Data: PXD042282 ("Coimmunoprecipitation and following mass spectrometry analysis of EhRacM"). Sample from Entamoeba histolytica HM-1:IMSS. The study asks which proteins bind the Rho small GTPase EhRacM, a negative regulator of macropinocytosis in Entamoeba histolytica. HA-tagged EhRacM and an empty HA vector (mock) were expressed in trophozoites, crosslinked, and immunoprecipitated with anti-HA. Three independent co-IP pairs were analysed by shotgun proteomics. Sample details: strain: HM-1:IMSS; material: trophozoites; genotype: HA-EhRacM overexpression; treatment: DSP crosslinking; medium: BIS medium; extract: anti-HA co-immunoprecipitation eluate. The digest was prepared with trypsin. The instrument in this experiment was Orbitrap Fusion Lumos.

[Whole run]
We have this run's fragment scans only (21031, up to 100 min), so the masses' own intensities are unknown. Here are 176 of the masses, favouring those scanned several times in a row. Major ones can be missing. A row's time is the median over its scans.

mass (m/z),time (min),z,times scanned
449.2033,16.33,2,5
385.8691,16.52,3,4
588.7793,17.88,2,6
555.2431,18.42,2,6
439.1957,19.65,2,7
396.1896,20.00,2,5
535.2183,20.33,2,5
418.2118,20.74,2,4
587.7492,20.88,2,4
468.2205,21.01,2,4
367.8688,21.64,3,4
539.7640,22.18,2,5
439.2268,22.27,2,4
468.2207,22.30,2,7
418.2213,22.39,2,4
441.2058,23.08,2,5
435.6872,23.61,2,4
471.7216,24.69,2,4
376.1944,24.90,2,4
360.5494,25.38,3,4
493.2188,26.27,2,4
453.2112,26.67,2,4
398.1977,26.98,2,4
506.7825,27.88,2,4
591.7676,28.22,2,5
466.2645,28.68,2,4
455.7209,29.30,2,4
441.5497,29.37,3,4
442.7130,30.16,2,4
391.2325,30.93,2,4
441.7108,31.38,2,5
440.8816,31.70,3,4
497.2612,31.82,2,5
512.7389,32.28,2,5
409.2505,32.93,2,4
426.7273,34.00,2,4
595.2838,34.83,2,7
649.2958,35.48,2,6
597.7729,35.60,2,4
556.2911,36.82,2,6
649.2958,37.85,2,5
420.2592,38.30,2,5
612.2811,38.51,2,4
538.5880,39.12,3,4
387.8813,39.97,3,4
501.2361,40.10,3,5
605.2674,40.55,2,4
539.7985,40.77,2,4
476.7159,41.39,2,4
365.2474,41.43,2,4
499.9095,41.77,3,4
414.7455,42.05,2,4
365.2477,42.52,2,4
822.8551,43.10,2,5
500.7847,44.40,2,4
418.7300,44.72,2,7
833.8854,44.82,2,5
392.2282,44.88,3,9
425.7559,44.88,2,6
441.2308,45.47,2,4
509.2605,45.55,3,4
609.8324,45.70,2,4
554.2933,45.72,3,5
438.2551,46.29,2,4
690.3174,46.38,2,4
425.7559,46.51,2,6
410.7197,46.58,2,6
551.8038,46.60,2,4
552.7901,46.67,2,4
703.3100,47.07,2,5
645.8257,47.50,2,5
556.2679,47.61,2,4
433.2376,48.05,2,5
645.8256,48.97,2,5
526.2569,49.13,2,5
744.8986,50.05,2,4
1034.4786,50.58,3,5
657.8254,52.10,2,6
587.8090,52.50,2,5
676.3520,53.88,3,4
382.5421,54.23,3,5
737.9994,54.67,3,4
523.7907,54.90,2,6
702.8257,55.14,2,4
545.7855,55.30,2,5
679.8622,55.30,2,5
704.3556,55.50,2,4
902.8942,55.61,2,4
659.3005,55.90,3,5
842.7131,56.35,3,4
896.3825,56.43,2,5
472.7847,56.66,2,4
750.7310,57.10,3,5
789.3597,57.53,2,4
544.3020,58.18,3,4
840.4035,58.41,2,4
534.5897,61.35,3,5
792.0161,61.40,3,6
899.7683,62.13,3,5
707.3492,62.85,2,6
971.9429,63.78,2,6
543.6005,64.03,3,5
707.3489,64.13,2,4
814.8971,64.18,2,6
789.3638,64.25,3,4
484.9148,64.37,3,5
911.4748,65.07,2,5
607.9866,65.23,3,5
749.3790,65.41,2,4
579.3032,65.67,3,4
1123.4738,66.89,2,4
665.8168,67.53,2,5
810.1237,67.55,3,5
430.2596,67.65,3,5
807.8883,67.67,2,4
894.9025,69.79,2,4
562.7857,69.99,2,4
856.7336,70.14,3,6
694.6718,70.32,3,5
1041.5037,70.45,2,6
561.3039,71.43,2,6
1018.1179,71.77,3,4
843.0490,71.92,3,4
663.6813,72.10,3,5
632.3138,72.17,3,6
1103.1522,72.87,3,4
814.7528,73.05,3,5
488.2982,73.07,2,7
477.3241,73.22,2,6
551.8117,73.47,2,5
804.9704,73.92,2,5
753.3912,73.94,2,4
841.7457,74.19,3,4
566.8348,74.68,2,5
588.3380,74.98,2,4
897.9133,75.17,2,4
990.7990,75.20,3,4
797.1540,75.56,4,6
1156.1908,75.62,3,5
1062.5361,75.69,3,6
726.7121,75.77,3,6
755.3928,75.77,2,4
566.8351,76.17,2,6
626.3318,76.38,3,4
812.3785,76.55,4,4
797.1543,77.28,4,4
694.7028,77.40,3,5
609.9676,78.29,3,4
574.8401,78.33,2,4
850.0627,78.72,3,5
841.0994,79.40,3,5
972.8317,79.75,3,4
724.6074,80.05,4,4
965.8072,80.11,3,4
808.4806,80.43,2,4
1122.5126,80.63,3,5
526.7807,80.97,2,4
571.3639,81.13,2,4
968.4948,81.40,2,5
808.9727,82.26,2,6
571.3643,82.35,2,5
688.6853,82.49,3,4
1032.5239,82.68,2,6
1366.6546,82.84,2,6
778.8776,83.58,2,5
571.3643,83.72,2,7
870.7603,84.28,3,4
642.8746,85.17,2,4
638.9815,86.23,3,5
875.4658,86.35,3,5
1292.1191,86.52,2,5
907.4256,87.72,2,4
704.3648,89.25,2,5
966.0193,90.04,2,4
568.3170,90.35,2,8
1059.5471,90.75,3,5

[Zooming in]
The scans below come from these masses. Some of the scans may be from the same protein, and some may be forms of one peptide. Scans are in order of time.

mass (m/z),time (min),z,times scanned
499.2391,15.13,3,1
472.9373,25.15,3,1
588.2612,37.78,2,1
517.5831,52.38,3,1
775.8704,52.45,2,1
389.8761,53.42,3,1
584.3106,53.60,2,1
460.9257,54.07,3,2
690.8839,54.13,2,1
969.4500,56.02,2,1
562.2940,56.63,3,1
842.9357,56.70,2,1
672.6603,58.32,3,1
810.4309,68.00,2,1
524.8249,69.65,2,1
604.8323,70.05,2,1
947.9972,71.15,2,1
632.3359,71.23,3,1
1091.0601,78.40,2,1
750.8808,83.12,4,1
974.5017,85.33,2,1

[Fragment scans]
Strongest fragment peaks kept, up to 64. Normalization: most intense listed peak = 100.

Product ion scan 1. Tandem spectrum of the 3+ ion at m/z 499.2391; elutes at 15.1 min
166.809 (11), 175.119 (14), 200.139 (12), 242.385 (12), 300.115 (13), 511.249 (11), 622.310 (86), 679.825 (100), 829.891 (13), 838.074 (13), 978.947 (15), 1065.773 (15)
Assigned peaks: 175.119 [y1], 622.310 [y11²⁺], 679.825 [y12²⁺]
Call: HDAQNGADREVQR
Posterior probability: 90%

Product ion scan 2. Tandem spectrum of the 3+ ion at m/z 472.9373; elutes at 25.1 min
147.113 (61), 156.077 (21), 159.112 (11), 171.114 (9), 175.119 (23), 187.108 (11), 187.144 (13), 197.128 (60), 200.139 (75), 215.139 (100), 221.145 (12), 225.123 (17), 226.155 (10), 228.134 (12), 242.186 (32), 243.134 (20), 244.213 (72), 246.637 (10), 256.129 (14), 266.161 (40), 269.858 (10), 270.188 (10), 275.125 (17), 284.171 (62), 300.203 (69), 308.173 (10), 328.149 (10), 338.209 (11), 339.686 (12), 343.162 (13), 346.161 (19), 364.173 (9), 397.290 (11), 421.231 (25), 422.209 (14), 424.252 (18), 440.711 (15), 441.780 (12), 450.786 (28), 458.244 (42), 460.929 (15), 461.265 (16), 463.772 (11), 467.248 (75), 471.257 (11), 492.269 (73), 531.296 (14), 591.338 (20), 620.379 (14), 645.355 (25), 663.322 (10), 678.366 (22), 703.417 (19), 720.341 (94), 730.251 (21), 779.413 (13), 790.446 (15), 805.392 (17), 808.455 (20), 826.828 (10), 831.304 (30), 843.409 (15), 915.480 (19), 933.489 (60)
Assigned peaks: 147.113 [y1], 159.112 [SV-CO internal], 171.114 [VA internal], 187.108 [SV internal], 215.139 [a2], 225.123 [b2-H2O], 226.155 [KP internal], 242.186 [LK internal], 243.134 [b2], 246.637 [y4²⁺], 256.129 [PGT internal], 266.161 [y2-H2O], 275.125 [HH internal], 284.171 [y2], 308.173 [VAH internal], 338.209 [b3-H2O], 339.686 [y6²⁺], 343.162 [PGTS internal], 346.161 [AHH internal], 421.231 [y3], 458.244 [y9-H2O²⁺], 467.248 [y9²⁺], 492.269 [y4], 531.296 [y10²⁺], 591.338 [y5], 620.379 [b6-H2O], 678.366 [y6], 779.413 [y7], 808.455 [b8-H2O], 915.480 [y9-H2O], 933.489 [y9]
Call: ELLKPGTSVAHHK
Posterior probability: 99%

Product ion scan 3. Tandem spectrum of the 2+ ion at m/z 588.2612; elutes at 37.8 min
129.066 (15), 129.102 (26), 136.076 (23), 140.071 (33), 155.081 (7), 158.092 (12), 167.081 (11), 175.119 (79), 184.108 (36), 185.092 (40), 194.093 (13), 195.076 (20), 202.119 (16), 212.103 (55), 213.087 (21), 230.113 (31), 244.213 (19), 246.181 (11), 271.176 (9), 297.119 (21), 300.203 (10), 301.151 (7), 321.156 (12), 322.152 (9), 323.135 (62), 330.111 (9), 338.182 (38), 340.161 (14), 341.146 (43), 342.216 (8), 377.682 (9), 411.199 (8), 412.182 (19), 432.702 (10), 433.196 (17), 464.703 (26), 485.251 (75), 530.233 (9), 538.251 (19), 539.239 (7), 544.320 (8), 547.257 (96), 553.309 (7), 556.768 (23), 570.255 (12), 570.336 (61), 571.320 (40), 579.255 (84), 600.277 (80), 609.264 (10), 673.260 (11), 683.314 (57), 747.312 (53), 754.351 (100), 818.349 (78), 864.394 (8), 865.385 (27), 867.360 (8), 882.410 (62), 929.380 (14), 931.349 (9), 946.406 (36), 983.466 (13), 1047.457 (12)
Assigned peaks: 136.076 [Y immonium], 158.092 [y1-NH3], 175.119 [y1], 202.119 [a2], 212.103 [b2-H2O], 213.087 [b2-NH3], 230.113 [b2], 301.151 [TQA internal], 321.156 [y2-NH3], 338.182 [y2], 340.161 [b3-H2O], 341.146 [b3-NH3], 411.199 [b4-H2O], 412.182 [b4-NH3], 464.703 [y7-H2O²⁺], 485.251 [y3], 579.255 [prec-H2O²⁺], 600.277 [y4], 673.260 [b6-H2O], 683.314 [y5-CH4SO], 747.312 [y5], 754.351 [y6-CH4SO], 818.349 [y6], 882.410 [y7-CH4SO], 929.380 [y7-NH3], 946.406 [y7], 1047.457 [y8]
Call: QTQAM(ox)DFYR
Posterior probability: 99%

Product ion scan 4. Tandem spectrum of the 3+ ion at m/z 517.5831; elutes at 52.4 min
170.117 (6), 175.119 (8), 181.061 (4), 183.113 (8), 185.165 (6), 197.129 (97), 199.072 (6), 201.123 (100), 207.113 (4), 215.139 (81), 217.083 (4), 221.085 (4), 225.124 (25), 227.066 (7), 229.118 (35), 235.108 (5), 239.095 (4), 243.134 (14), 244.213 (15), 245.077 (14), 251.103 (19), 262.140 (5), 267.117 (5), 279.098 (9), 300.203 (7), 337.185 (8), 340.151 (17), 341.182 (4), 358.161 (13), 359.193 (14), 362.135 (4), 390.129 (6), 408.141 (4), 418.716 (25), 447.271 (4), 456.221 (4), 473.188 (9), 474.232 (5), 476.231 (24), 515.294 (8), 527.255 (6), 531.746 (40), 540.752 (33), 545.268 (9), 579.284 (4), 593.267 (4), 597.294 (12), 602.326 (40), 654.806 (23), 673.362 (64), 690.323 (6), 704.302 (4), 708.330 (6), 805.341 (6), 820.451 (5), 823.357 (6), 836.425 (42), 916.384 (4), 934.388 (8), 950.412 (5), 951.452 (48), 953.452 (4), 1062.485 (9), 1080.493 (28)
Assigned peaks: 201.123 [ID-CO internal], 207.113 [YA-CO internal], 215.139 [a2], 217.083 [ED-CO internal], 225.124 [b2-H2O], 227.066 [ED-H2O internal], 229.118 [ID internal], 235.108 [YA internal], 243.134 [b2], 245.077 [ED internal], 251.103 [DY-CO internal], 262.140 [y2], 279.098 [DY internal], 337.185 [y6²⁺], 340.151 [b3-H2O], 341.182 [y3-H2O], 358.161 [b3], 359.193 [y3], 390.129 [EDY-H2O internal], 408.141 [EDY internal], 418.716 [y7²⁺], 456.221 [SRPD internal], 473.188 [DLED internal], 476.231 [y8²⁺], 515.294 [y4], 531.746 [y9-H2O²⁺], 540.752 [y9²⁺], 597.294 [y10²⁺], 602.326 [y5], 654.806 [y11²⁺], 673.362 [y6], 836.425 [y7], 951.452 [y8], 1062.485 [y9-H2O], 1080.493 [y9]
Call: EIDLEDYASRPDK
Posterior probability: 99%

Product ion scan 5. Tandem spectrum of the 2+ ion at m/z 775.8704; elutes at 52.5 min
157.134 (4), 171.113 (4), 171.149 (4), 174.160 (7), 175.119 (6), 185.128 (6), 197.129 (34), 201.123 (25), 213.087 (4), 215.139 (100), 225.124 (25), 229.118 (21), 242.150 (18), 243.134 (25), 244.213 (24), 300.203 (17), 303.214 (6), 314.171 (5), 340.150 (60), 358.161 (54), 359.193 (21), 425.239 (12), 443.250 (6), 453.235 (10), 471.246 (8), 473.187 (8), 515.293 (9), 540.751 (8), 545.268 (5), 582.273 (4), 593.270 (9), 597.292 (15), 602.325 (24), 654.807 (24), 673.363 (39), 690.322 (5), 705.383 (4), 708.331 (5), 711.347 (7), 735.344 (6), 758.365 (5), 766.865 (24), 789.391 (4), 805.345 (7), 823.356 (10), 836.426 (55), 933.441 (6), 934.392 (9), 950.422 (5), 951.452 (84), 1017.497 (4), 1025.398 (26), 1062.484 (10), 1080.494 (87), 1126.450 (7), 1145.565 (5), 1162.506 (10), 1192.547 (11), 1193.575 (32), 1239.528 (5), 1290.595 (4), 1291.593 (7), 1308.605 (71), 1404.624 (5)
Same neutral mass as scan 4, in a different charge state and at about the same time. Recurring here: scan 4's y5, y6, y7, y8, y9, y9²⁺, y10²⁺ and y11²⁺.
Assigned peaks: 201.123 [ID-CO internal], 213.087 [PD internal], 215.139 [a2], 225.124 [b2-H2O], 229.118 [ID internal], 243.134 [b2], 340.150 [b3-H2O], 358.161 [b3], 359.193 [y3], 443.250 [a4], 453.235 [b4-H2O], 471.246 [b4], 473.187 [DLED internal], 515.293 [y4], 540.751 [y9²⁺], 582.273 [b5-H2O], 597.292 [y10²⁺], 602.325 [y5], 654.807 [y11²⁺], 673.363 [y6], 711.347 [y12²⁺], 766.865 [prec-H2O²⁺], 836.426 [y7], 933.441 [y8-H2O], 951.452 [y8], 1062.484 [y9-H2O], 1080.494 [y9], 1192.547 [b10], 1193.575 [y10], 1290.595 [y11-H2O], 1308.605 [y11], 1404.624 [b12]
Call: EIDLEDYASRPDK
Posterior probability: 99%

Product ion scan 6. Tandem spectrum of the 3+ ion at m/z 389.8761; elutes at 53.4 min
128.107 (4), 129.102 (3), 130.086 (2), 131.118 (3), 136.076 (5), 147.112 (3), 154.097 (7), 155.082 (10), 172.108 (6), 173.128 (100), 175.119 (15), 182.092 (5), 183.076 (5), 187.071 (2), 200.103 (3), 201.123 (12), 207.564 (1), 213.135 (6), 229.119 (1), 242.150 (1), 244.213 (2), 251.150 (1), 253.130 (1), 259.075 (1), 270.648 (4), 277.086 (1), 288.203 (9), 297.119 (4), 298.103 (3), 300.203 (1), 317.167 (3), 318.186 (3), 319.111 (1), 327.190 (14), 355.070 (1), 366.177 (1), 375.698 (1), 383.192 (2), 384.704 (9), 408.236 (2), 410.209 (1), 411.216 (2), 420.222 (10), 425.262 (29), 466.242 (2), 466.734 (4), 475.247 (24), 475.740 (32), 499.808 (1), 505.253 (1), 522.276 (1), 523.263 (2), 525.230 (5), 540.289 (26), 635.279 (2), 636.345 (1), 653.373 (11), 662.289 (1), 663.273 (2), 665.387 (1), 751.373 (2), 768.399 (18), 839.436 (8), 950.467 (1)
Assigned peaks: 172.108 [QA-CO internal], 173.128 [a2], 175.119 [y1], 187.071 [AD internal], 200.103 [QA internal], 201.123 [b2], 213.135 [y3²⁺], 229.119 [DL internal], 242.150 [LQ internal], 251.150 [HL internal], 270.648 [y4²⁺], 288.203 [y2], 318.186 [y5-H2O²⁺], 327.190 [y5²⁺], 366.177 [LDH internal], 375.698 [y6-H2O²⁺], 383.192 [b4-NH3], 384.704 [y6²⁺], 408.236 [y3-NH3], 411.216 [y7-H2O²⁺], 420.222 [y7²⁺], 425.262 [y3], 475.247 [y8-H2O²⁺], 475.740 [y8-NH3²⁺], 522.276 [y4-H2O], 523.263 [y4-NH3], 540.289 [y4], 636.345 [y5-NH3], 653.373 [y5], 751.373 [y6-NH3], 768.399 [y6], 839.436 [y7], 950.467 [y8-NH3]
Call: SLQADLDHLR
Posterior probability: 99%

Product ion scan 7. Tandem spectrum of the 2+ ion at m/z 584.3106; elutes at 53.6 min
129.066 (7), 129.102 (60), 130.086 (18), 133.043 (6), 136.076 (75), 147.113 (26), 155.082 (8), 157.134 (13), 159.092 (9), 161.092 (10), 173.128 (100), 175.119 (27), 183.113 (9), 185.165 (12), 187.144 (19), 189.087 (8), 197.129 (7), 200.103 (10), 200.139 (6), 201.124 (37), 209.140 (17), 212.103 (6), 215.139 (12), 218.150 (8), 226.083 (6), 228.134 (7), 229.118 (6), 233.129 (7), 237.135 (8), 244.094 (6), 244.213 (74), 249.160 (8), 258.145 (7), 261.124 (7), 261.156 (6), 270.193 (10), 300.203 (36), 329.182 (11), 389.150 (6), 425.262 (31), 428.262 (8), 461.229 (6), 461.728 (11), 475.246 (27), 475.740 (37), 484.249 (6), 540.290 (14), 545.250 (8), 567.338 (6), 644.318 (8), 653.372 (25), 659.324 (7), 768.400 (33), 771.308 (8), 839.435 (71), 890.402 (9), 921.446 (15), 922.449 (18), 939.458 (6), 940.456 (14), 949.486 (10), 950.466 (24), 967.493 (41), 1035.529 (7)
The same neutral mass as scan 6, at another charge and at about the same time. Recurring here: scan 6's b2, y1, y3, y4, y5, y6 and y7.
Assigned peaks: 173.128 [a2], 175.119 [y1], 183.113 [b2-H2O], 200.103 [QA internal], 201.124 [b2], 229.118 [DL internal], 270.193 [y2-H2O], 329.182 [b3], 425.262 [y3], 475.246 [y8-H2O²⁺], 475.740 [y8-NH3²⁺], 484.249 [y8²⁺], 540.290 [y4], 653.372 [y5], 768.400 [y6], 839.435 [y7], 949.486 [y8-H2O], 950.466 [y8-NH3], 967.493 [y8]
Call: SLQADLDHLR
Posterior probability: 99%

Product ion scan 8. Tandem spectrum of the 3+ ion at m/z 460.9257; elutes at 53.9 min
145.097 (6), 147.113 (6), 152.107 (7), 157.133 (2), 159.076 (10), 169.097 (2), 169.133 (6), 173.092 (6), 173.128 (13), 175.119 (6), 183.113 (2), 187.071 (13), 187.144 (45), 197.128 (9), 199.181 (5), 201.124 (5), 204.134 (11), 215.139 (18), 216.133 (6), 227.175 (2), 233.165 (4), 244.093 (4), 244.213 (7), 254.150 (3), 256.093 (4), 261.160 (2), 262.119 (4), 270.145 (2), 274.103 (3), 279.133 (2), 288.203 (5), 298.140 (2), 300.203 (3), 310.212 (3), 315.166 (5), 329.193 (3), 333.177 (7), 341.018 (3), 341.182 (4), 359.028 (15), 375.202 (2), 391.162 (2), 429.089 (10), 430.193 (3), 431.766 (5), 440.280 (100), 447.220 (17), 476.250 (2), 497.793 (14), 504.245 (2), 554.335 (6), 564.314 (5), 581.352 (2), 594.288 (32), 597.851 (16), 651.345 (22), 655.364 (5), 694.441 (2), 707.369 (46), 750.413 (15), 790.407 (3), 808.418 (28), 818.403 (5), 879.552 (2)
Assigned peaks: 159.076 [a2], 175.119 [y1], 187.071 [b2], 256.093 [b3-H2O], 274.103 [b3], 329.193 [y3], 431.766 [y8-NH3²⁺], 440.280 [y8²⁺], 497.793 [y9²⁺], 554.335 [y10²⁺], 581.352 [y5-NH3], 597.851 [y11²⁺], 655.364 [y12²⁺], 694.441 [y6-NH3], 879.552 [y8]
Call: ADSLDPALLRPGR
Posterior probability: 99%

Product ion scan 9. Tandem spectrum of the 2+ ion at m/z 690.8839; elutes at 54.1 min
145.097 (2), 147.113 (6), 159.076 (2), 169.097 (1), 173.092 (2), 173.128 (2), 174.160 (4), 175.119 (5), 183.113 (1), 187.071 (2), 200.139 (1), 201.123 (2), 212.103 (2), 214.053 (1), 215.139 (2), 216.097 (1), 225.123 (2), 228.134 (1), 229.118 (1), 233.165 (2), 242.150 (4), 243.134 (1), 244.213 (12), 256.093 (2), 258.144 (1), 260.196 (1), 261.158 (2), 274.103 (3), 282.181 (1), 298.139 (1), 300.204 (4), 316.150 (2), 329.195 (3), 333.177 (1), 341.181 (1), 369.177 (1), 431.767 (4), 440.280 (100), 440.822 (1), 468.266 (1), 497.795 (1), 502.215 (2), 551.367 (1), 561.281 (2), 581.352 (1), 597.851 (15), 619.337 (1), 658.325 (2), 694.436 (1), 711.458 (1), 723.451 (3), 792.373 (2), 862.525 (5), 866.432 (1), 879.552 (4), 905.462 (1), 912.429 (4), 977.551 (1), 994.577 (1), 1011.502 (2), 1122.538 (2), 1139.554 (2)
Same neutral mass as scan 8, in a different charge state and at about the same time. The peaks in common include that scan's b2, b3, y1, y3, y8, y8²⁺, y9²⁺ and y11²⁺.
Assigned peaks: 159.076 [a2], 169.097 [PA internal], 173.128 [SL-CO internal], 175.119 [y1], 183.113 [SL-H2O internal], 187.071 [b2], 201.123 [SL internal], 229.118 [LD internal], 256.093 [b3-H2O], 274.103 [b3], 282.181 [PAL internal], 298.139 [DSL-H2O internal], 316.150 [DSL internal], 329.195 [y3], 369.177 [b4-H2O], 431.767 [y8-NH3²⁺], 440.280 [y8²⁺], 468.266 [y4-NH3], 497.795 [y9²⁺], 502.215 [b5], 551.367 [PALLR internal], 581.352 [y5-NH3], 597.851 [y11²⁺], 694.436 [y6-NH3], 711.458 [y6], 862.525 [y8-NH3], 879.552 [y8], 977.551 [y9-NH3], 994.577 [y9]
Call: ADSLDPALLRPGR
Posterior probability: 99%

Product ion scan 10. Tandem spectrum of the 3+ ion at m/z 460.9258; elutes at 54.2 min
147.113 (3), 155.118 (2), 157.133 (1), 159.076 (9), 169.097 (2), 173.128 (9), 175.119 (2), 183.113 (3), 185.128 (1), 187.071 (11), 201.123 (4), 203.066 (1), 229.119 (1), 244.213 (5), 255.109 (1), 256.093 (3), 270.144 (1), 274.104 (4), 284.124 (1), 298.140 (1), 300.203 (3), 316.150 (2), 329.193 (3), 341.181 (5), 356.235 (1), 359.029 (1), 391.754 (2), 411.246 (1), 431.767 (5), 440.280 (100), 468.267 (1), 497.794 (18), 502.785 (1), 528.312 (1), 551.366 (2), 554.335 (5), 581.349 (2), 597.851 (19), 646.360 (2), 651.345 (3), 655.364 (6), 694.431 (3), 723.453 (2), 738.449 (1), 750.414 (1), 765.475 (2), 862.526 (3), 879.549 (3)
Same precursor as scan 8 and at about the same time. Shared peaks include that scan's y1, y3, y8, y8²⁺, y9²⁺, y10²⁺, y11²⁺ and y12²⁺.
Assigned peaks: 157.133 [AL-CO internal], 159.076 [a2], 169.097 [PA internal], 173.128 [SL-CO internal], 175.119 [y1], 183.113 [SL-H2O internal], 185.128 [AL internal], 187.071 [b2], 201.123 [SL internal], 203.066 [DS internal], 229.119 [LD internal], 256.093 [b3-H2O], 274.104 [b3], 284.124 [DPA internal], 298.140 [DSL-H2O internal], 316.150 [DSL internal], 329.193 [y3], 356.235 [y6²⁺], 391.754 [y7²⁺], 431.767 [y8-NH3²⁺], 440.280 [y8²⁺], 468.267 [y4-NH3], 497.794 [y9²⁺], 551.366 [PALLR internal], 554.335 [y10²⁺], 581.349 [y5-NH3], 597.851 [y11²⁺], 646.360 [y12-H2O²⁺], 655.364 [y12²⁺], 694.431 [y6-NH3], 765.475 [y7-NH3], 862.526 [y8-NH3], 879.549 [y8]
Call: ADSLDPALLRPGR
Posterior probability: 99%

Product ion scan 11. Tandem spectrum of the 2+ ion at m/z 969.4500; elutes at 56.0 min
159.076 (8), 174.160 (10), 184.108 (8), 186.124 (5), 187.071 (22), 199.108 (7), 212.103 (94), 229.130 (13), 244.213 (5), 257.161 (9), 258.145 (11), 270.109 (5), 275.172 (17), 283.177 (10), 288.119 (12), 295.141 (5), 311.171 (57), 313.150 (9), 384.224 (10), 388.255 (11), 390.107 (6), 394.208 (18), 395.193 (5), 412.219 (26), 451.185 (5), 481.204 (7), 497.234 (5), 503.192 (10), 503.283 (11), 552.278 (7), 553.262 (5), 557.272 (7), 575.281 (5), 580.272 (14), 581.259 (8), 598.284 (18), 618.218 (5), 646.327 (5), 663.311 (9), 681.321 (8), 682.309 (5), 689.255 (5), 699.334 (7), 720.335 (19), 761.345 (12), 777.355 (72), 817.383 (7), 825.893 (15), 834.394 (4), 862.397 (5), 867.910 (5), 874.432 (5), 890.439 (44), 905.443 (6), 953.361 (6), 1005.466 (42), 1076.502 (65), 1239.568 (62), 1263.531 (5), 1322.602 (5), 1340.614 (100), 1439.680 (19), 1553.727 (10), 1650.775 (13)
Assigned peaks: 159.076 [a2], 184.108 [PN-CO internal], 187.071 [b2], 199.108 [TP internal], 212.103 [PN internal], 257.161 [y2-H2O], 258.145 [y2-NH3], 270.109 [b3-H2O], 275.172 [y2], 288.119 [b3], 295.141 [TPN-H2O internal], 311.171 [PNV internal], 313.150 [TPN internal], 388.255 [y3], 390.107 [GGC(cam)D internal], 412.219 [TPNV internal], 451.185 [TYAD internal], 481.204 [b5-H2O], 503.283 [y4], 575.281 [PNVTY internal], 580.272 [b6-H2O], 581.259 [b6-NH3], 598.284 [b6], 663.311 [y5], 681.321 [b7-H2O], 682.309 [b7-NH3], 699.334 [b7], 720.335 [y6], 777.355 [y7], 817.383 [y15-NH3²⁺], 825.893 [y15²⁺], 834.394 [a8], 862.397 [b8], 867.910 [y16-NH3²⁺], 890.439 [y8], 1005.466 [y9], 1076.502 [y10], 1239.568 [y11], 1322.602 [y12-H2O], 1340.614 [y12], 1439.680 [y13], 1553.727 [y14], 1650.775 [y15]
Call: GETPNVTYADIGGC(cam)DIQK
Posterior probability: 99%

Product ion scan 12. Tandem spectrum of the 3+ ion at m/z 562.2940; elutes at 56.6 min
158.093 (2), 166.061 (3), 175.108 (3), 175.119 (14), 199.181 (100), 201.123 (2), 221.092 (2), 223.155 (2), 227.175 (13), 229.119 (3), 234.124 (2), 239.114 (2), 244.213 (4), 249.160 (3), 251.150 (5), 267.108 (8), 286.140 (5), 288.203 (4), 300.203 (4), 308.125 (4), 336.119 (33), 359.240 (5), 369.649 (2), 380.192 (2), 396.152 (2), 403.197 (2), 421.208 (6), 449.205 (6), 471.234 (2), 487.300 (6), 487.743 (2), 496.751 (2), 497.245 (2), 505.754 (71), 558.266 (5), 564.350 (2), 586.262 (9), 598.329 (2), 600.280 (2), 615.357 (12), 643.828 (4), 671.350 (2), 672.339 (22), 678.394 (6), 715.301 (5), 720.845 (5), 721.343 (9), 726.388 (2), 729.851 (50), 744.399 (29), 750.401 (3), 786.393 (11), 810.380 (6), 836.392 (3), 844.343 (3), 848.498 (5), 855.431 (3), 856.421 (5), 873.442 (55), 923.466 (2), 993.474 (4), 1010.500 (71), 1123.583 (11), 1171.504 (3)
Assigned peaks: 158.093 [y1-NH3], 175.119 [y1], 199.181 [a2], 201.123 [ID-CO internal], 221.092 [GY internal], 223.155 [IH-CO internal], 227.175 [b2], 229.119 [ID internal], 239.114 [HE-CO internal], 251.150 [IH internal], 267.108 [HE internal], 286.140 [IDG internal], 288.203 [y2], 336.119 [DGY internal], 359.240 [y3], 380.192 [IHE internal], 396.152 [HEE internal], 449.205 [IDGY internal], 471.234 [GYIH internal], 487.300 [y4], 496.751 [y8-H2O²⁺], 497.245 [y8-NH3²⁺], 505.754 [y8²⁺], 598.329 [y5-NH3], 615.357 [y5], 643.828 [y10²⁺], 672.339 [y11²⁺], 720.845 [y12-H2O²⁺], 721.343 [y12-NH3²⁺], 726.388 [y6-H2O], 729.851 [y12²⁺], 744.399 [y6], 786.393 [y13²⁺], 855.431 [y7-H2O], 856.421 [y7-NH3], 873.442 [y7], 923.466 [b8-H2O], 993.474 [y8-NH3], 1010.500 [y8], 1123.583 [y9]
Call: LIDGYIHEEQQALR
Posterior probability: 99%

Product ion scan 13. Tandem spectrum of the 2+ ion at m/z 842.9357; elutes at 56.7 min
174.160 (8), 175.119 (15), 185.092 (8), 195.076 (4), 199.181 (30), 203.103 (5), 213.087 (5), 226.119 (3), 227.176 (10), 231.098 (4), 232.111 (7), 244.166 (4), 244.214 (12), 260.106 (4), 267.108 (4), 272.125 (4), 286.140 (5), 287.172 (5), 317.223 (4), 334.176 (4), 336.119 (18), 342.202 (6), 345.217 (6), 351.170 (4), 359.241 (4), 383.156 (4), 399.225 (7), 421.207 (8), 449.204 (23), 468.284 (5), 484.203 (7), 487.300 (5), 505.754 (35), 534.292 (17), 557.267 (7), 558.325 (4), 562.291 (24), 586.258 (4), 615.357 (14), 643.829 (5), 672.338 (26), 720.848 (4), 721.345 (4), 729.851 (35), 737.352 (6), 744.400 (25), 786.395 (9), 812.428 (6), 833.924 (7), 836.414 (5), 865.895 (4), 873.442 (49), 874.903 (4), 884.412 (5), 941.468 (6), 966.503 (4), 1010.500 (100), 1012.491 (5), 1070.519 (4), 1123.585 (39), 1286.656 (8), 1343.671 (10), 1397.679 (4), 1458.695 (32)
Same neutral mass as scan 12, in a different charge state and at about the same time. Shared peaks include scan 12's y7, y8, y8²⁺, y9, y10²⁺, y11²⁺, y12²⁺ and y13²⁺.
Assigned peaks: 175.119 [y1], 199.181 [a2], 227.176 [b2], 267.108 [HE internal], 286.140 [IDG internal], 334.176 [GYI internal], 336.119 [DGY internal], 342.202 [b3], 359.241 [y3], 399.225 [b4], 449.204 [IDGY internal], 487.300 [y4], 505.754 [y8²⁺], 534.292 [a5], 562.291 [b5], 615.357 [y5], 643.829 [y10²⁺], 672.338 [y11²⁺], 720.848 [y12-H2O²⁺], 721.345 [y12-NH3²⁺], 729.851 [y12²⁺], 744.400 [y6], 786.395 [y13²⁺], 812.428 [b7], 833.924 [prec-H2O²⁺], 873.442 [y7], 941.468 [b8], 1010.500 [y8], 1070.519 [b9], 1123.585 [y9], 1286.656 [y10], 1343.671 [y11], 1397.679 [b12], 1458.695 [y12]
Call: LIDGYIHEEQQALR
Posterior probability: 99%

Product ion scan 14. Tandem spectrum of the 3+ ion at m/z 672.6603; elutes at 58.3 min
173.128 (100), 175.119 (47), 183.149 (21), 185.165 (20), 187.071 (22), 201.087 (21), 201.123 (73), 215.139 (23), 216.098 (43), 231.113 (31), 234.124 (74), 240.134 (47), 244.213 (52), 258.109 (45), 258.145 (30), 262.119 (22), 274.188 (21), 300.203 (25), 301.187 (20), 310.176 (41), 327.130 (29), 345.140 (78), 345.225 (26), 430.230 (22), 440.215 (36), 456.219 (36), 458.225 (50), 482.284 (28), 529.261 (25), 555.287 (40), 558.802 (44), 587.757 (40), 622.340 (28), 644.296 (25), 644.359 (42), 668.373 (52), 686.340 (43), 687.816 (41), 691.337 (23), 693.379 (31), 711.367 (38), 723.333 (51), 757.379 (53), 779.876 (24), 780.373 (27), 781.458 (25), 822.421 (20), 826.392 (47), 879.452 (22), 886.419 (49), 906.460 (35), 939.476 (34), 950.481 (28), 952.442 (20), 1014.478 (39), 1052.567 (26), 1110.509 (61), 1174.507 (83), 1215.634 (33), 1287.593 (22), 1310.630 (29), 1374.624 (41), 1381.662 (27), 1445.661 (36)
Assigned peaks: 173.128 [a2], 175.119 [y1], 201.087 [AE internal], 201.123 [b2], 216.098 [SGA internal], 240.134 [b3-H2O], 258.109 [QE internal], 258.145 [b3], 274.188 [y2], 345.140 [SGAE internal], 345.225 [y3], 430.230 [a5], 440.215 [b5-H2O], 458.225 [b5], 482.284 [y4], 587.757 [y10²⁺], 622.340 [y6-CH4SO], 644.296 [y11²⁺], 686.340 [y6], 687.816 [y12²⁺], 691.337 [y13-CH4SO²⁺], 693.379 [y7-CH4SO], 711.367 [b8-H2O], 723.333 [y13²⁺], 757.379 [y7], 779.876 [y14²⁺], 780.373 [y14²⁺ isotope], 822.421 [y8-CH4SO], 886.419 [y8], 950.481 [y9-CH4SO], 1014.478 [y9], 1110.509 [y10-CH4SO], 1174.507 [y10], 1287.593 [y11], 1310.630 [y12-CH4SO], 1374.624 [y12], 1381.662 [y13-CH4SO], 1445.661 [y13]
Call: ISGAEIASIC(cam)QEAGM(ox)HAVR
Posterior probability: 99%

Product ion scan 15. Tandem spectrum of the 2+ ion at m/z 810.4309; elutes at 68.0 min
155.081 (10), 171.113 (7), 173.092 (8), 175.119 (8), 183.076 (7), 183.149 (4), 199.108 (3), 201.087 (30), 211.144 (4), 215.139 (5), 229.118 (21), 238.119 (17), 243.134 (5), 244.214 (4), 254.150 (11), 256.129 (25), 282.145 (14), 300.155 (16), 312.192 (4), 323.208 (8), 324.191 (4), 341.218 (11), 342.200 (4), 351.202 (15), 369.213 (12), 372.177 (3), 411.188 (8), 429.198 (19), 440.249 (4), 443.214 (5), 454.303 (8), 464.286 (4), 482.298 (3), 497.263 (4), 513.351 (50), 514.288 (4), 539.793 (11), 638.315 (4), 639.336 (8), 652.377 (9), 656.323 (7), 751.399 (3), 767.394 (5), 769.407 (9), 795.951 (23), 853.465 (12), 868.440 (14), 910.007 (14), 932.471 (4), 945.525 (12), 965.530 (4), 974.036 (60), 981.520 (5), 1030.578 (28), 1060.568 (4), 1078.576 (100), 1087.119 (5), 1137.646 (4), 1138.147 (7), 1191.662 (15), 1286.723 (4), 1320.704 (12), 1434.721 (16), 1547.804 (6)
Assigned peaks: 173.092 [a2], 183.076 [b2-H2O], 201.087 [b2], 282.145 [b3-H2O], 300.155 [b3], 312.192 [PLT internal], 324.191 [VEL-H2O internal], 342.200 [VEL internal], 411.188 [b4-H2O], 429.198 [b4], 440.249 [PLTQ internal], 539.793 [y9²⁺], 639.336 [b6], 656.323 [PLTQSE internal], 767.394 [y6], 853.465 [b8], 868.440 [y7], 981.520 [b9], 1060.568 [y9-H2O], 1078.576 [y9], 1191.662 [y10], 1320.704 [y11]
Call: EAVELPLTQSELYK
Posterior probability: 99%
Further peaks fit a co-eluting peptide: GPTLIGALDSVTPPERPVDKPLR (3+, m/z 810.12): 155.081 [b2], 175.119 [y1], 256.129 [b3], 369.213 [b4], 482.298 [b5], 513.351 [y4]

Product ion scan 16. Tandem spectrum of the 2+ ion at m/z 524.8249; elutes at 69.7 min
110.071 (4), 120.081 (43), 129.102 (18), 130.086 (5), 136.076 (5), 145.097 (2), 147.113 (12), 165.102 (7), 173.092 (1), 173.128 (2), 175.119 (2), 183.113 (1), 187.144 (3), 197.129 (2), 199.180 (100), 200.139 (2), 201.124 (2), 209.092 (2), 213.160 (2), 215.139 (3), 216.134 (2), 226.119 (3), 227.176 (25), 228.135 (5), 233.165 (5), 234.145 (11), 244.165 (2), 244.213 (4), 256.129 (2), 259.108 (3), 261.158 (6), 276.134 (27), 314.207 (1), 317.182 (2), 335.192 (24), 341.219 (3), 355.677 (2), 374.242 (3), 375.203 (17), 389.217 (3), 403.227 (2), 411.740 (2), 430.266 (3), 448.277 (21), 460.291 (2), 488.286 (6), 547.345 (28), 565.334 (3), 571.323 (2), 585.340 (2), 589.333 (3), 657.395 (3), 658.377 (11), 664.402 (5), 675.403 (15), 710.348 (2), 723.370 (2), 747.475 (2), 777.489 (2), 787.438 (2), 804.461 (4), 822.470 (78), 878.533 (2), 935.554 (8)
Assigned peaks: 120.081 [F immonium], 129.102 [y1-H2O], 130.086 [y1-NH3], 147.113 [y1], 187.144 [LT-CO internal], 197.129 [LT-H2O internal], 199.180 [a2], 200.139 [QV-CO internal], 213.160 [VL internal], 215.139 [LT internal], 216.134 [y2-H2O], 227.176 [b2], 228.135 [QV internal], 233.165 [IF-CO internal], 234.145 [y2], 261.158 [IF internal], 276.134 [FQ internal], 314.207 [VLT internal], 317.182 [y3-H2O], 335.192 [y3], 341.219 [QVL internal], 374.242 [b3], 375.203 [FQV internal], 389.217 [IFQ internal], 403.227 [y7-NH3²⁺], 411.740 [y7²⁺], 430.266 [y4-H2O], 448.277 [y4], 488.286 [IFQV internal], 547.345 [y5], 657.395 [y6-H2O], 658.377 [y6-NH3], 675.403 [y6], 804.461 [y7-H2O], 822.470 [y7], 935.554 [y8]
Call: LIFQVLTSK
Posterior probability: 99%
Further peaks fit a co-eluting peptide: ATTLVGTLFK (2+, m/z 525.81): 173.092 [b2], 565.334 [y5], 664.402 [y6], 777.489 [y7], 878.533 [y8]

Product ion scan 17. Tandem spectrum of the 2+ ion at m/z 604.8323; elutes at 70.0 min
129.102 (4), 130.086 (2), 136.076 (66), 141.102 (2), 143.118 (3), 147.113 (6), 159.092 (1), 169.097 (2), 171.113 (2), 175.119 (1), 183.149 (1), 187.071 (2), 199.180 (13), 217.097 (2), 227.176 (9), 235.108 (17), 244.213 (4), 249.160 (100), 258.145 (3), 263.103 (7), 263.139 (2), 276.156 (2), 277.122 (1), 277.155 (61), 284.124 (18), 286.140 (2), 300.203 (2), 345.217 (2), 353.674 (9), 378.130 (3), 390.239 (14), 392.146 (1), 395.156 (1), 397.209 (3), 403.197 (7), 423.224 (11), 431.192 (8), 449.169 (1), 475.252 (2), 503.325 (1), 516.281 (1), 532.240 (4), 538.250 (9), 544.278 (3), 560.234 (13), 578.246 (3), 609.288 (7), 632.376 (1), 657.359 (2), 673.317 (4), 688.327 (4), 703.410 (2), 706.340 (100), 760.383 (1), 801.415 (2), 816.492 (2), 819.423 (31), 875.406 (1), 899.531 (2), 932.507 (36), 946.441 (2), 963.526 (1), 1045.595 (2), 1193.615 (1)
Assigned peaks: 129.102 [y1-H2O], 130.086 [y1-NH3], 136.076 [Y immonium], 141.102 [PA-CO internal], 147.113 [y1], 169.097 [PA internal], 187.071 [AD internal], 199.180 [II-CO internal], 227.176 [II internal], 235.108 [DF-CO internal], 249.160 [a2], 258.145 [y2-H2O], 263.103 [DF internal], 276.156 [y2], 277.155 [b2], 284.124 [PAD internal], 353.674 [y6²⁺], 390.239 [b3], 392.146 [DFE internal], 397.209 [LPAD internal], 423.224 [y3], 431.192 [PADF internal], 503.325 [b4], 538.250 [y4], 560.234 [PADFE internal], 609.288 [y5], 688.327 [y6-H2O], 706.340 [y6], 801.415 [y7-H2O], 819.423 [y7], 932.507 [y8], 1045.595 [y9]
Call: YIILPADFEK
Posterior probability: 99%

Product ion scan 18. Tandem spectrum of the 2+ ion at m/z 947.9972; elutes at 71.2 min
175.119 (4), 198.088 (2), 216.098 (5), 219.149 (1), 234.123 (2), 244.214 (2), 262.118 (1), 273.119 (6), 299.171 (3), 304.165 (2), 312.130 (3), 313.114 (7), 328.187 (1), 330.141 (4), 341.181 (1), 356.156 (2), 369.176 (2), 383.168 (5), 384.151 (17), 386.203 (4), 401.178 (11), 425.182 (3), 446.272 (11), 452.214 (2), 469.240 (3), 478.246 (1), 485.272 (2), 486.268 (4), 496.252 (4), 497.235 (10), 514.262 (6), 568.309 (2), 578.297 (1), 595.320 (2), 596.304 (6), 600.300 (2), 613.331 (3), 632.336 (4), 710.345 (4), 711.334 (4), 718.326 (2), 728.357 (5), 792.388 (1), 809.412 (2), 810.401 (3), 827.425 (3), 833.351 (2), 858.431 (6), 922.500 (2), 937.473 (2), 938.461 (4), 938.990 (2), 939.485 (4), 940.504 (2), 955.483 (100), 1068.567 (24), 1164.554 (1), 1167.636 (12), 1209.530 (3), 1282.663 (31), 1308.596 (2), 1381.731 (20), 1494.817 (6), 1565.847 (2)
Assigned peaks: 175.119 [y1], 198.088 [b2-H2O], 216.098 [b2], 273.119 [SNA internal], 299.171 [NAL internal], 312.130 [b3-H2O], 313.114 [b3-NH3], 328.187 [LVD internal], 330.141 [b3], 383.168 [b4-H2O], 384.151 [b4-NH3], 386.203 [SNAL internal], 401.178 [b4], 446.272 [y4], 469.240 [y9-H2O²⁺], 478.246 [y9²⁺], 486.268 [a5], 496.252 [b5-H2O], 497.235 [b5-NH3], 514.262 [b5], 595.320 [b6-H2O], 596.304 [b6-NH3], 613.331 [b6], 632.336 [y6], 710.345 [b7-H2O], 711.334 [b7-NH3], 728.357 [b7], 809.412 [b8-H2O], 810.401 [b8-NH3], 827.425 [b8], 858.431 [y8], 922.500 [b9-H2O], 937.473 [y9-H2O], 938.461 [y9-NH3], 938.990 [prec-H2O²⁺], 939.485 [prec-NH3²⁺], 940.504 [b9], 955.483 [y9], 1068.567 [y10], 1167.636 [y11], 1282.663 [y12], 1381.731 [y13], 1494.817 [y14], 1565.847 [y15]
Call: QSNALVDVLPPEADSAIR
Posterior probability: 99%

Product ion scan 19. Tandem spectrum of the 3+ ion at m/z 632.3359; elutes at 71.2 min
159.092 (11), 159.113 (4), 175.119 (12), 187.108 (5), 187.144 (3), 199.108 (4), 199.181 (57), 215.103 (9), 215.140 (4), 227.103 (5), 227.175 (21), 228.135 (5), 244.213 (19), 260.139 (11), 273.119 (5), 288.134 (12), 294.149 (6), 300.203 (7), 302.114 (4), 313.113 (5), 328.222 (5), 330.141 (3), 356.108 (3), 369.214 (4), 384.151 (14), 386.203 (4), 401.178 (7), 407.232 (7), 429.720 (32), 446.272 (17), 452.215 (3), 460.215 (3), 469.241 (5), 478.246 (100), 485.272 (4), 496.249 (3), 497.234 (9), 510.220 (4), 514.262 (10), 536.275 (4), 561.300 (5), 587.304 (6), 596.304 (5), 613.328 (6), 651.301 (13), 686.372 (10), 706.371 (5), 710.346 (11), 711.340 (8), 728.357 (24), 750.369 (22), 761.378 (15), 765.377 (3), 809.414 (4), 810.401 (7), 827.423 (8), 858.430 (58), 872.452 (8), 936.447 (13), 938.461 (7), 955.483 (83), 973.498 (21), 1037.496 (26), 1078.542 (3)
Same neutral mass as scan 18, at another charge and at about the same time. Shared peaks include scan 18's b6, b7, b8, y1, y4, y8, y9 and y9²⁺.
Assigned peaks: 175.119 [y1], 187.108 [VD-CO internal], 199.108 [PE-CO internal], 215.103 [VD internal], 227.103 [PE internal], 273.119 [SNA internal], 313.113 [b3-NH3], 330.141 [b3], 384.151 [b4-NH3], 386.203 [SNAL internal], 401.178 [b4], 429.720 [y8²⁺], 446.272 [y4], 469.241 [y9-H2O²⁺], 478.246 [y9²⁺], 496.249 [b5-H2O], 497.234 [b5-NH3], 510.220 [PPEAD internal], 514.262 [b5], 561.300 [y5], 596.304 [b6-NH3], 613.328 [b6], 710.346 [b7-H2O], 728.357 [b7], 761.378 [y7], 809.414 [b8-H2O], 810.401 [b8-NH3], 827.423 [b8], 858.430 [y8], 938.461 [y9-NH3], 955.483 [y9]
Call: QSNALVDVLPPEADSAIR
Posterior probability: 99%
Further peaks fit a co-eluting peptide: LITWVDELM(ox)K (2+, m/z 632.34): 227.175 [b2], 294.149 [y2], 328.222 [b3], 407.232 [y3], 536.275 [y4], 651.301 [y5], 750.369 [y6], 936.447 [y7], 1037.496 [y8]

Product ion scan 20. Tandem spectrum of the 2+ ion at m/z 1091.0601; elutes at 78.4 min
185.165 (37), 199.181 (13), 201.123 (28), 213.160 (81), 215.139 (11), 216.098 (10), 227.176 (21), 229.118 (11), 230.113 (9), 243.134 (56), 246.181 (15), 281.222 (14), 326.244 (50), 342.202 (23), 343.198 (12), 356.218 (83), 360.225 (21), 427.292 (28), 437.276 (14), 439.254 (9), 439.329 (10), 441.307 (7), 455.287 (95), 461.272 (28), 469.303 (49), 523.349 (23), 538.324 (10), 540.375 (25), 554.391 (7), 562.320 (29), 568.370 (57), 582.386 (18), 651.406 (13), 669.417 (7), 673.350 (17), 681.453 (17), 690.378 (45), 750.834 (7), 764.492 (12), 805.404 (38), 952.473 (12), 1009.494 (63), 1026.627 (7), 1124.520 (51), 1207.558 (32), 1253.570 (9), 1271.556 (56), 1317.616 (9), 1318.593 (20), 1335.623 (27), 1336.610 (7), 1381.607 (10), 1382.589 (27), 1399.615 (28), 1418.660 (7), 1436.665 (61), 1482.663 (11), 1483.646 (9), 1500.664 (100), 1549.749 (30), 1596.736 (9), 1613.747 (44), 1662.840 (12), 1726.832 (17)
Assigned peaks: 185.165 [a2], 199.181 [LL-CO internal], 213.160 [b2], 215.139 [LT internal], 216.098 [TN internal], 227.176 [LL internal], 230.113 [TQ internal], 243.134 [LE internal], 246.181 [y2], 326.244 [b3], 343.198 [y3-NH3], 356.218 [LLE internal], 360.225 [y3], 427.292 [a4], 437.276 [b4-H2O], 455.287 [b4], 461.272 [y4], 469.303 [LLEL internal], 540.375 [a5], 562.320 [y5], 568.370 [b5], 673.350 [y6-NH3], 681.453 [b6], 690.378 [y6], 750.834 [y13²⁺], 764.492 [b7-H2O], 805.404 [y7], 952.473 [y8], 1009.494 [y9], 1124.520 [y10], 1207.558 [y11-CH4SO], 1271.556 [y11], 1335.623 [y12-CH4SO], 1381.607 [y12-H2O], 1382.589 [y12-NH3], 1399.615 [y12], 1436.665 [y13-CH4SO], 1482.663 [y13-H2O], 1483.646 [y13-NH3], 1500.664 [y13], 1549.749 [y14-CH4SO], 1613.747 [y14], 1662.840 [y15-CH4SO], 1726.832 [y15]
Call: VLLELLTQM(ox)DGFDQTTNVK
Posterior probability: 99%

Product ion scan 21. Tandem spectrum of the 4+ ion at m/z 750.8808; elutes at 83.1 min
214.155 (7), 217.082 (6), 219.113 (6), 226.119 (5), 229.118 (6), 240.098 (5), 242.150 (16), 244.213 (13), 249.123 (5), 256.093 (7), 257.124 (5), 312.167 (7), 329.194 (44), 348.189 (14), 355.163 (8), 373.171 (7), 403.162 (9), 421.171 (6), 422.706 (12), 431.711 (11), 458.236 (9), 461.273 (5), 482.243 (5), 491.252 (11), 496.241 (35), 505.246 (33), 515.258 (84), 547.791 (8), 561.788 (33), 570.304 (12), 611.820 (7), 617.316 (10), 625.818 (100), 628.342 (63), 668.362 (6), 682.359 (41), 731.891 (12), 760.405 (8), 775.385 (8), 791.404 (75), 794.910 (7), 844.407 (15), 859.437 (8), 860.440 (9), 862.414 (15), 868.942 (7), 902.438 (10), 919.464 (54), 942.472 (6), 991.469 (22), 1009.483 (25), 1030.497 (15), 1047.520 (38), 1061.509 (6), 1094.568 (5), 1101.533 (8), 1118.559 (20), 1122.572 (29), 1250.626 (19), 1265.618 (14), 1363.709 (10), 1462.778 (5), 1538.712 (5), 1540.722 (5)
Assigned peaks: 214.155 [a3], 217.082 [SE internal], 219.113 [FA internal], 242.150 [b3], 257.124 [QQ internal], 312.167 [y3-NH3], 329.194 [y3], 348.189 [SFI internal], 373.171 [VGSE internal], 421.171 [GSEF internal], 422.706 [b9-H2O²⁺], 431.711 [b9²⁺], 458.236 [y4], 496.241 [b10-H2O²⁺], 505.246 [b10²⁺], 515.258 [y5], 561.788 [b11²⁺], 617.316 [b6], 625.818 [b12²⁺], 628.342 [y6], 682.359 [b13²⁺], 731.891 [b14²⁺], 760.405 [b15²⁺], 775.385 [b8], 791.404 [y7], 794.910 [b16-H2O²⁺], 844.407 [b9-H2O], 859.437 [b17-H2O²⁺], 862.414 [b9], 902.438 [y8-NH3], 919.464 [y8], 991.469 [b10-H2O], 1009.483 [b10], 1030.497 [y9-NH3], 1047.520 [y9], 1094.568 [a11], 1101.533 [y10-NH3], 1118.559 [y10], 1122.572 [b11], 1250.626 [b12], 1265.618 [y11], 1363.709 [b13], 1462.778 [b14], 1538.712 [y14]
Call: AVAHHTSASFIQIVGSEFAQQYLGEGPR
Posterior probability: 99%

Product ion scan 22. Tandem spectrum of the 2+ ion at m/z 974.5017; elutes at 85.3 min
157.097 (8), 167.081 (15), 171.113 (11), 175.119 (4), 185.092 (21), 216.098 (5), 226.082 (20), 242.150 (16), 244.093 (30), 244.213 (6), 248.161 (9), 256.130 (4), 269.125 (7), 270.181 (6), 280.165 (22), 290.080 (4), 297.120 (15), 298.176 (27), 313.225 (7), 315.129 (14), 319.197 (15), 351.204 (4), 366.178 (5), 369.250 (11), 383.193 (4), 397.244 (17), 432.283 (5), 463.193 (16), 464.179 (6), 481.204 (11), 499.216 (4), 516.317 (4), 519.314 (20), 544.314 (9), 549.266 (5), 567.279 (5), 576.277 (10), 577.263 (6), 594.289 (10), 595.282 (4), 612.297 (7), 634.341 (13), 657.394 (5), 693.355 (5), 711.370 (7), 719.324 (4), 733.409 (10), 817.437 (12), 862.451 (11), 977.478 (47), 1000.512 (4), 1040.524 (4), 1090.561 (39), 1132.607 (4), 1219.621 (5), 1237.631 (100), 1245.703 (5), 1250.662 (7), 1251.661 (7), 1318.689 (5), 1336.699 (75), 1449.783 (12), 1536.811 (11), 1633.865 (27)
Assigned peaks: 157.097 [PS-CO internal], 167.081 [PS-H2O internal], 185.092 [PS internal], 216.098 [a2], 226.082 [b2-H2O], 244.093 [b2], 248.161 [y2], 256.130 [APS internal], 280.165 [PSI-H2O internal], 297.120 [b3-H2O], 298.176 [PSI internal], 315.129 [b3], 319.197 [y3], 397.244 [PSIV internal], 432.283 [y4], 481.204 [b5-H2O], 499.216 [b5], 519.314 [y5], 544.314 [PSIVF internal], 594.289 [b6-H2O], 612.297 [b6], 634.341 [y6], 657.394 [PSIVFI internal], 693.355 [b7-H2O], 711.370 [b7], 733.409 [y7], 817.437 [y15²⁺], 862.451 [y8], 977.478 [y9], 1090.561 [y10], 1219.621 [y11-H2O], 1237.631 [y11], 1318.689 [y12-H2O], 1336.699 [y12], 1449.783 [y13], 1536.811 [y14], 1633.865 [y15]
Call: ENAPSIVFIDEVDSIATK
Posterior probability: 99%

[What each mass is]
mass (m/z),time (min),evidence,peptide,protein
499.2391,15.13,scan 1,HDAQNGADREVQR,"26s proteasome subunit P45 family protein, putative (C4LY36)"
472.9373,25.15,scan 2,ELLKPGTSVAHHK,"26s proteasome subunit P45 family protein, putative (C4LY36)"
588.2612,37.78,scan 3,QTQAM(ox)DFYR,"26s proteasome subunit P45 family protein, putative (C4LY36)"
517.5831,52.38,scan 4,EIDLEDYASRPDK,"26s proteasome subunit P45 family protein, putative (C4LY36)"
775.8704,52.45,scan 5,EIDLEDYASRPDK,"26s proteasome subunit P45 family protein, putative (C4LY36)"
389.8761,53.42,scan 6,SLQADLDHLR,"26s proteasome subunit P45 family protein, putative (C4LY36)"
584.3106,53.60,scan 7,SLQADLDHLR,"26s proteasome subunit P45 family protein, putative (C4LY36)"
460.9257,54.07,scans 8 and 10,ADSLDPALLRPGR,"26s proteasome subunit P45 family protein, putative (C4LY36)"
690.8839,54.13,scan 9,ADSLDPALLRPGR,"26s proteasome subunit P45 family protein, putative (C4LY36)"
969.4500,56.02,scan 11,GETPNVTYADIGGC(cam)DIQK,"26s proteasome subunit P45 family protein, putative (C4LY36)"
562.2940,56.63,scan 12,LIDGYIHEEQQALR,"26s proteasome subunit P45 family protein, putative (C4LY36)"
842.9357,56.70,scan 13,LIDGYIHEEQQALR,"26s proteasome subunit P45 family protein, putative (C4LY36)"
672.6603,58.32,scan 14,ISGAEIASIC(cam)QEAGM(ox)HAVR,"26s proteasome subunit P45 family protein, putative (C4LY36)"
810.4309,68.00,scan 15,EAVELPLTQSELYK,"26s proteasome subunit P45 family protein, putative (C4LY36)"
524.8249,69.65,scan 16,LIFQVLTSK,"26s proteasome subunit P45 family protein, putative (C4LY36)"
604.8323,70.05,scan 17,YIILPADFEK,"26s proteasome subunit P45 family protein, putative (C4LY36)"
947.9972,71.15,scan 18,QSNALVDVLPPEADSAIR,"26s proteasome subunit P45 family protein, putative (C4LY36)"
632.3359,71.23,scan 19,QSNALVDVLPPEADSAIR,"26s proteasome subunit P45 family protein, putative (C4LY36)"
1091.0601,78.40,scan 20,VLLELLTQM(ox)DGFDQTTNVK,"26s proteasome subunit P45 family protein, putative (C4LY36)"
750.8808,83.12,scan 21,AVAHHTSASFIQIVGSEFAQQYLGEGPR,"26s proteasome subunit P45 family protein, putative (C4LY36)"
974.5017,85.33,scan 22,ENAPSIVFIDEVDSIATK,"26s proteasome subunit P45 family protein, putative (C4LY36)"

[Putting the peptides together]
- Scans 1, 2, 3, 4, 5, 6, 7, 8, 9, 10, 11, 12, 13, 14, 15, 16, 17, 18, 19, 20, 21 and 22: 16 peptides of 26s proteasome subunit P45 family protein, putative (EHI_177320, C4LY36). These scans cover residues 17-40, 93-123, 128-145, 150-163, 189-216, 227-244, 246-277, 285-297, 314-322, 328-359, 363-372 and 381-389 of its 389 residues.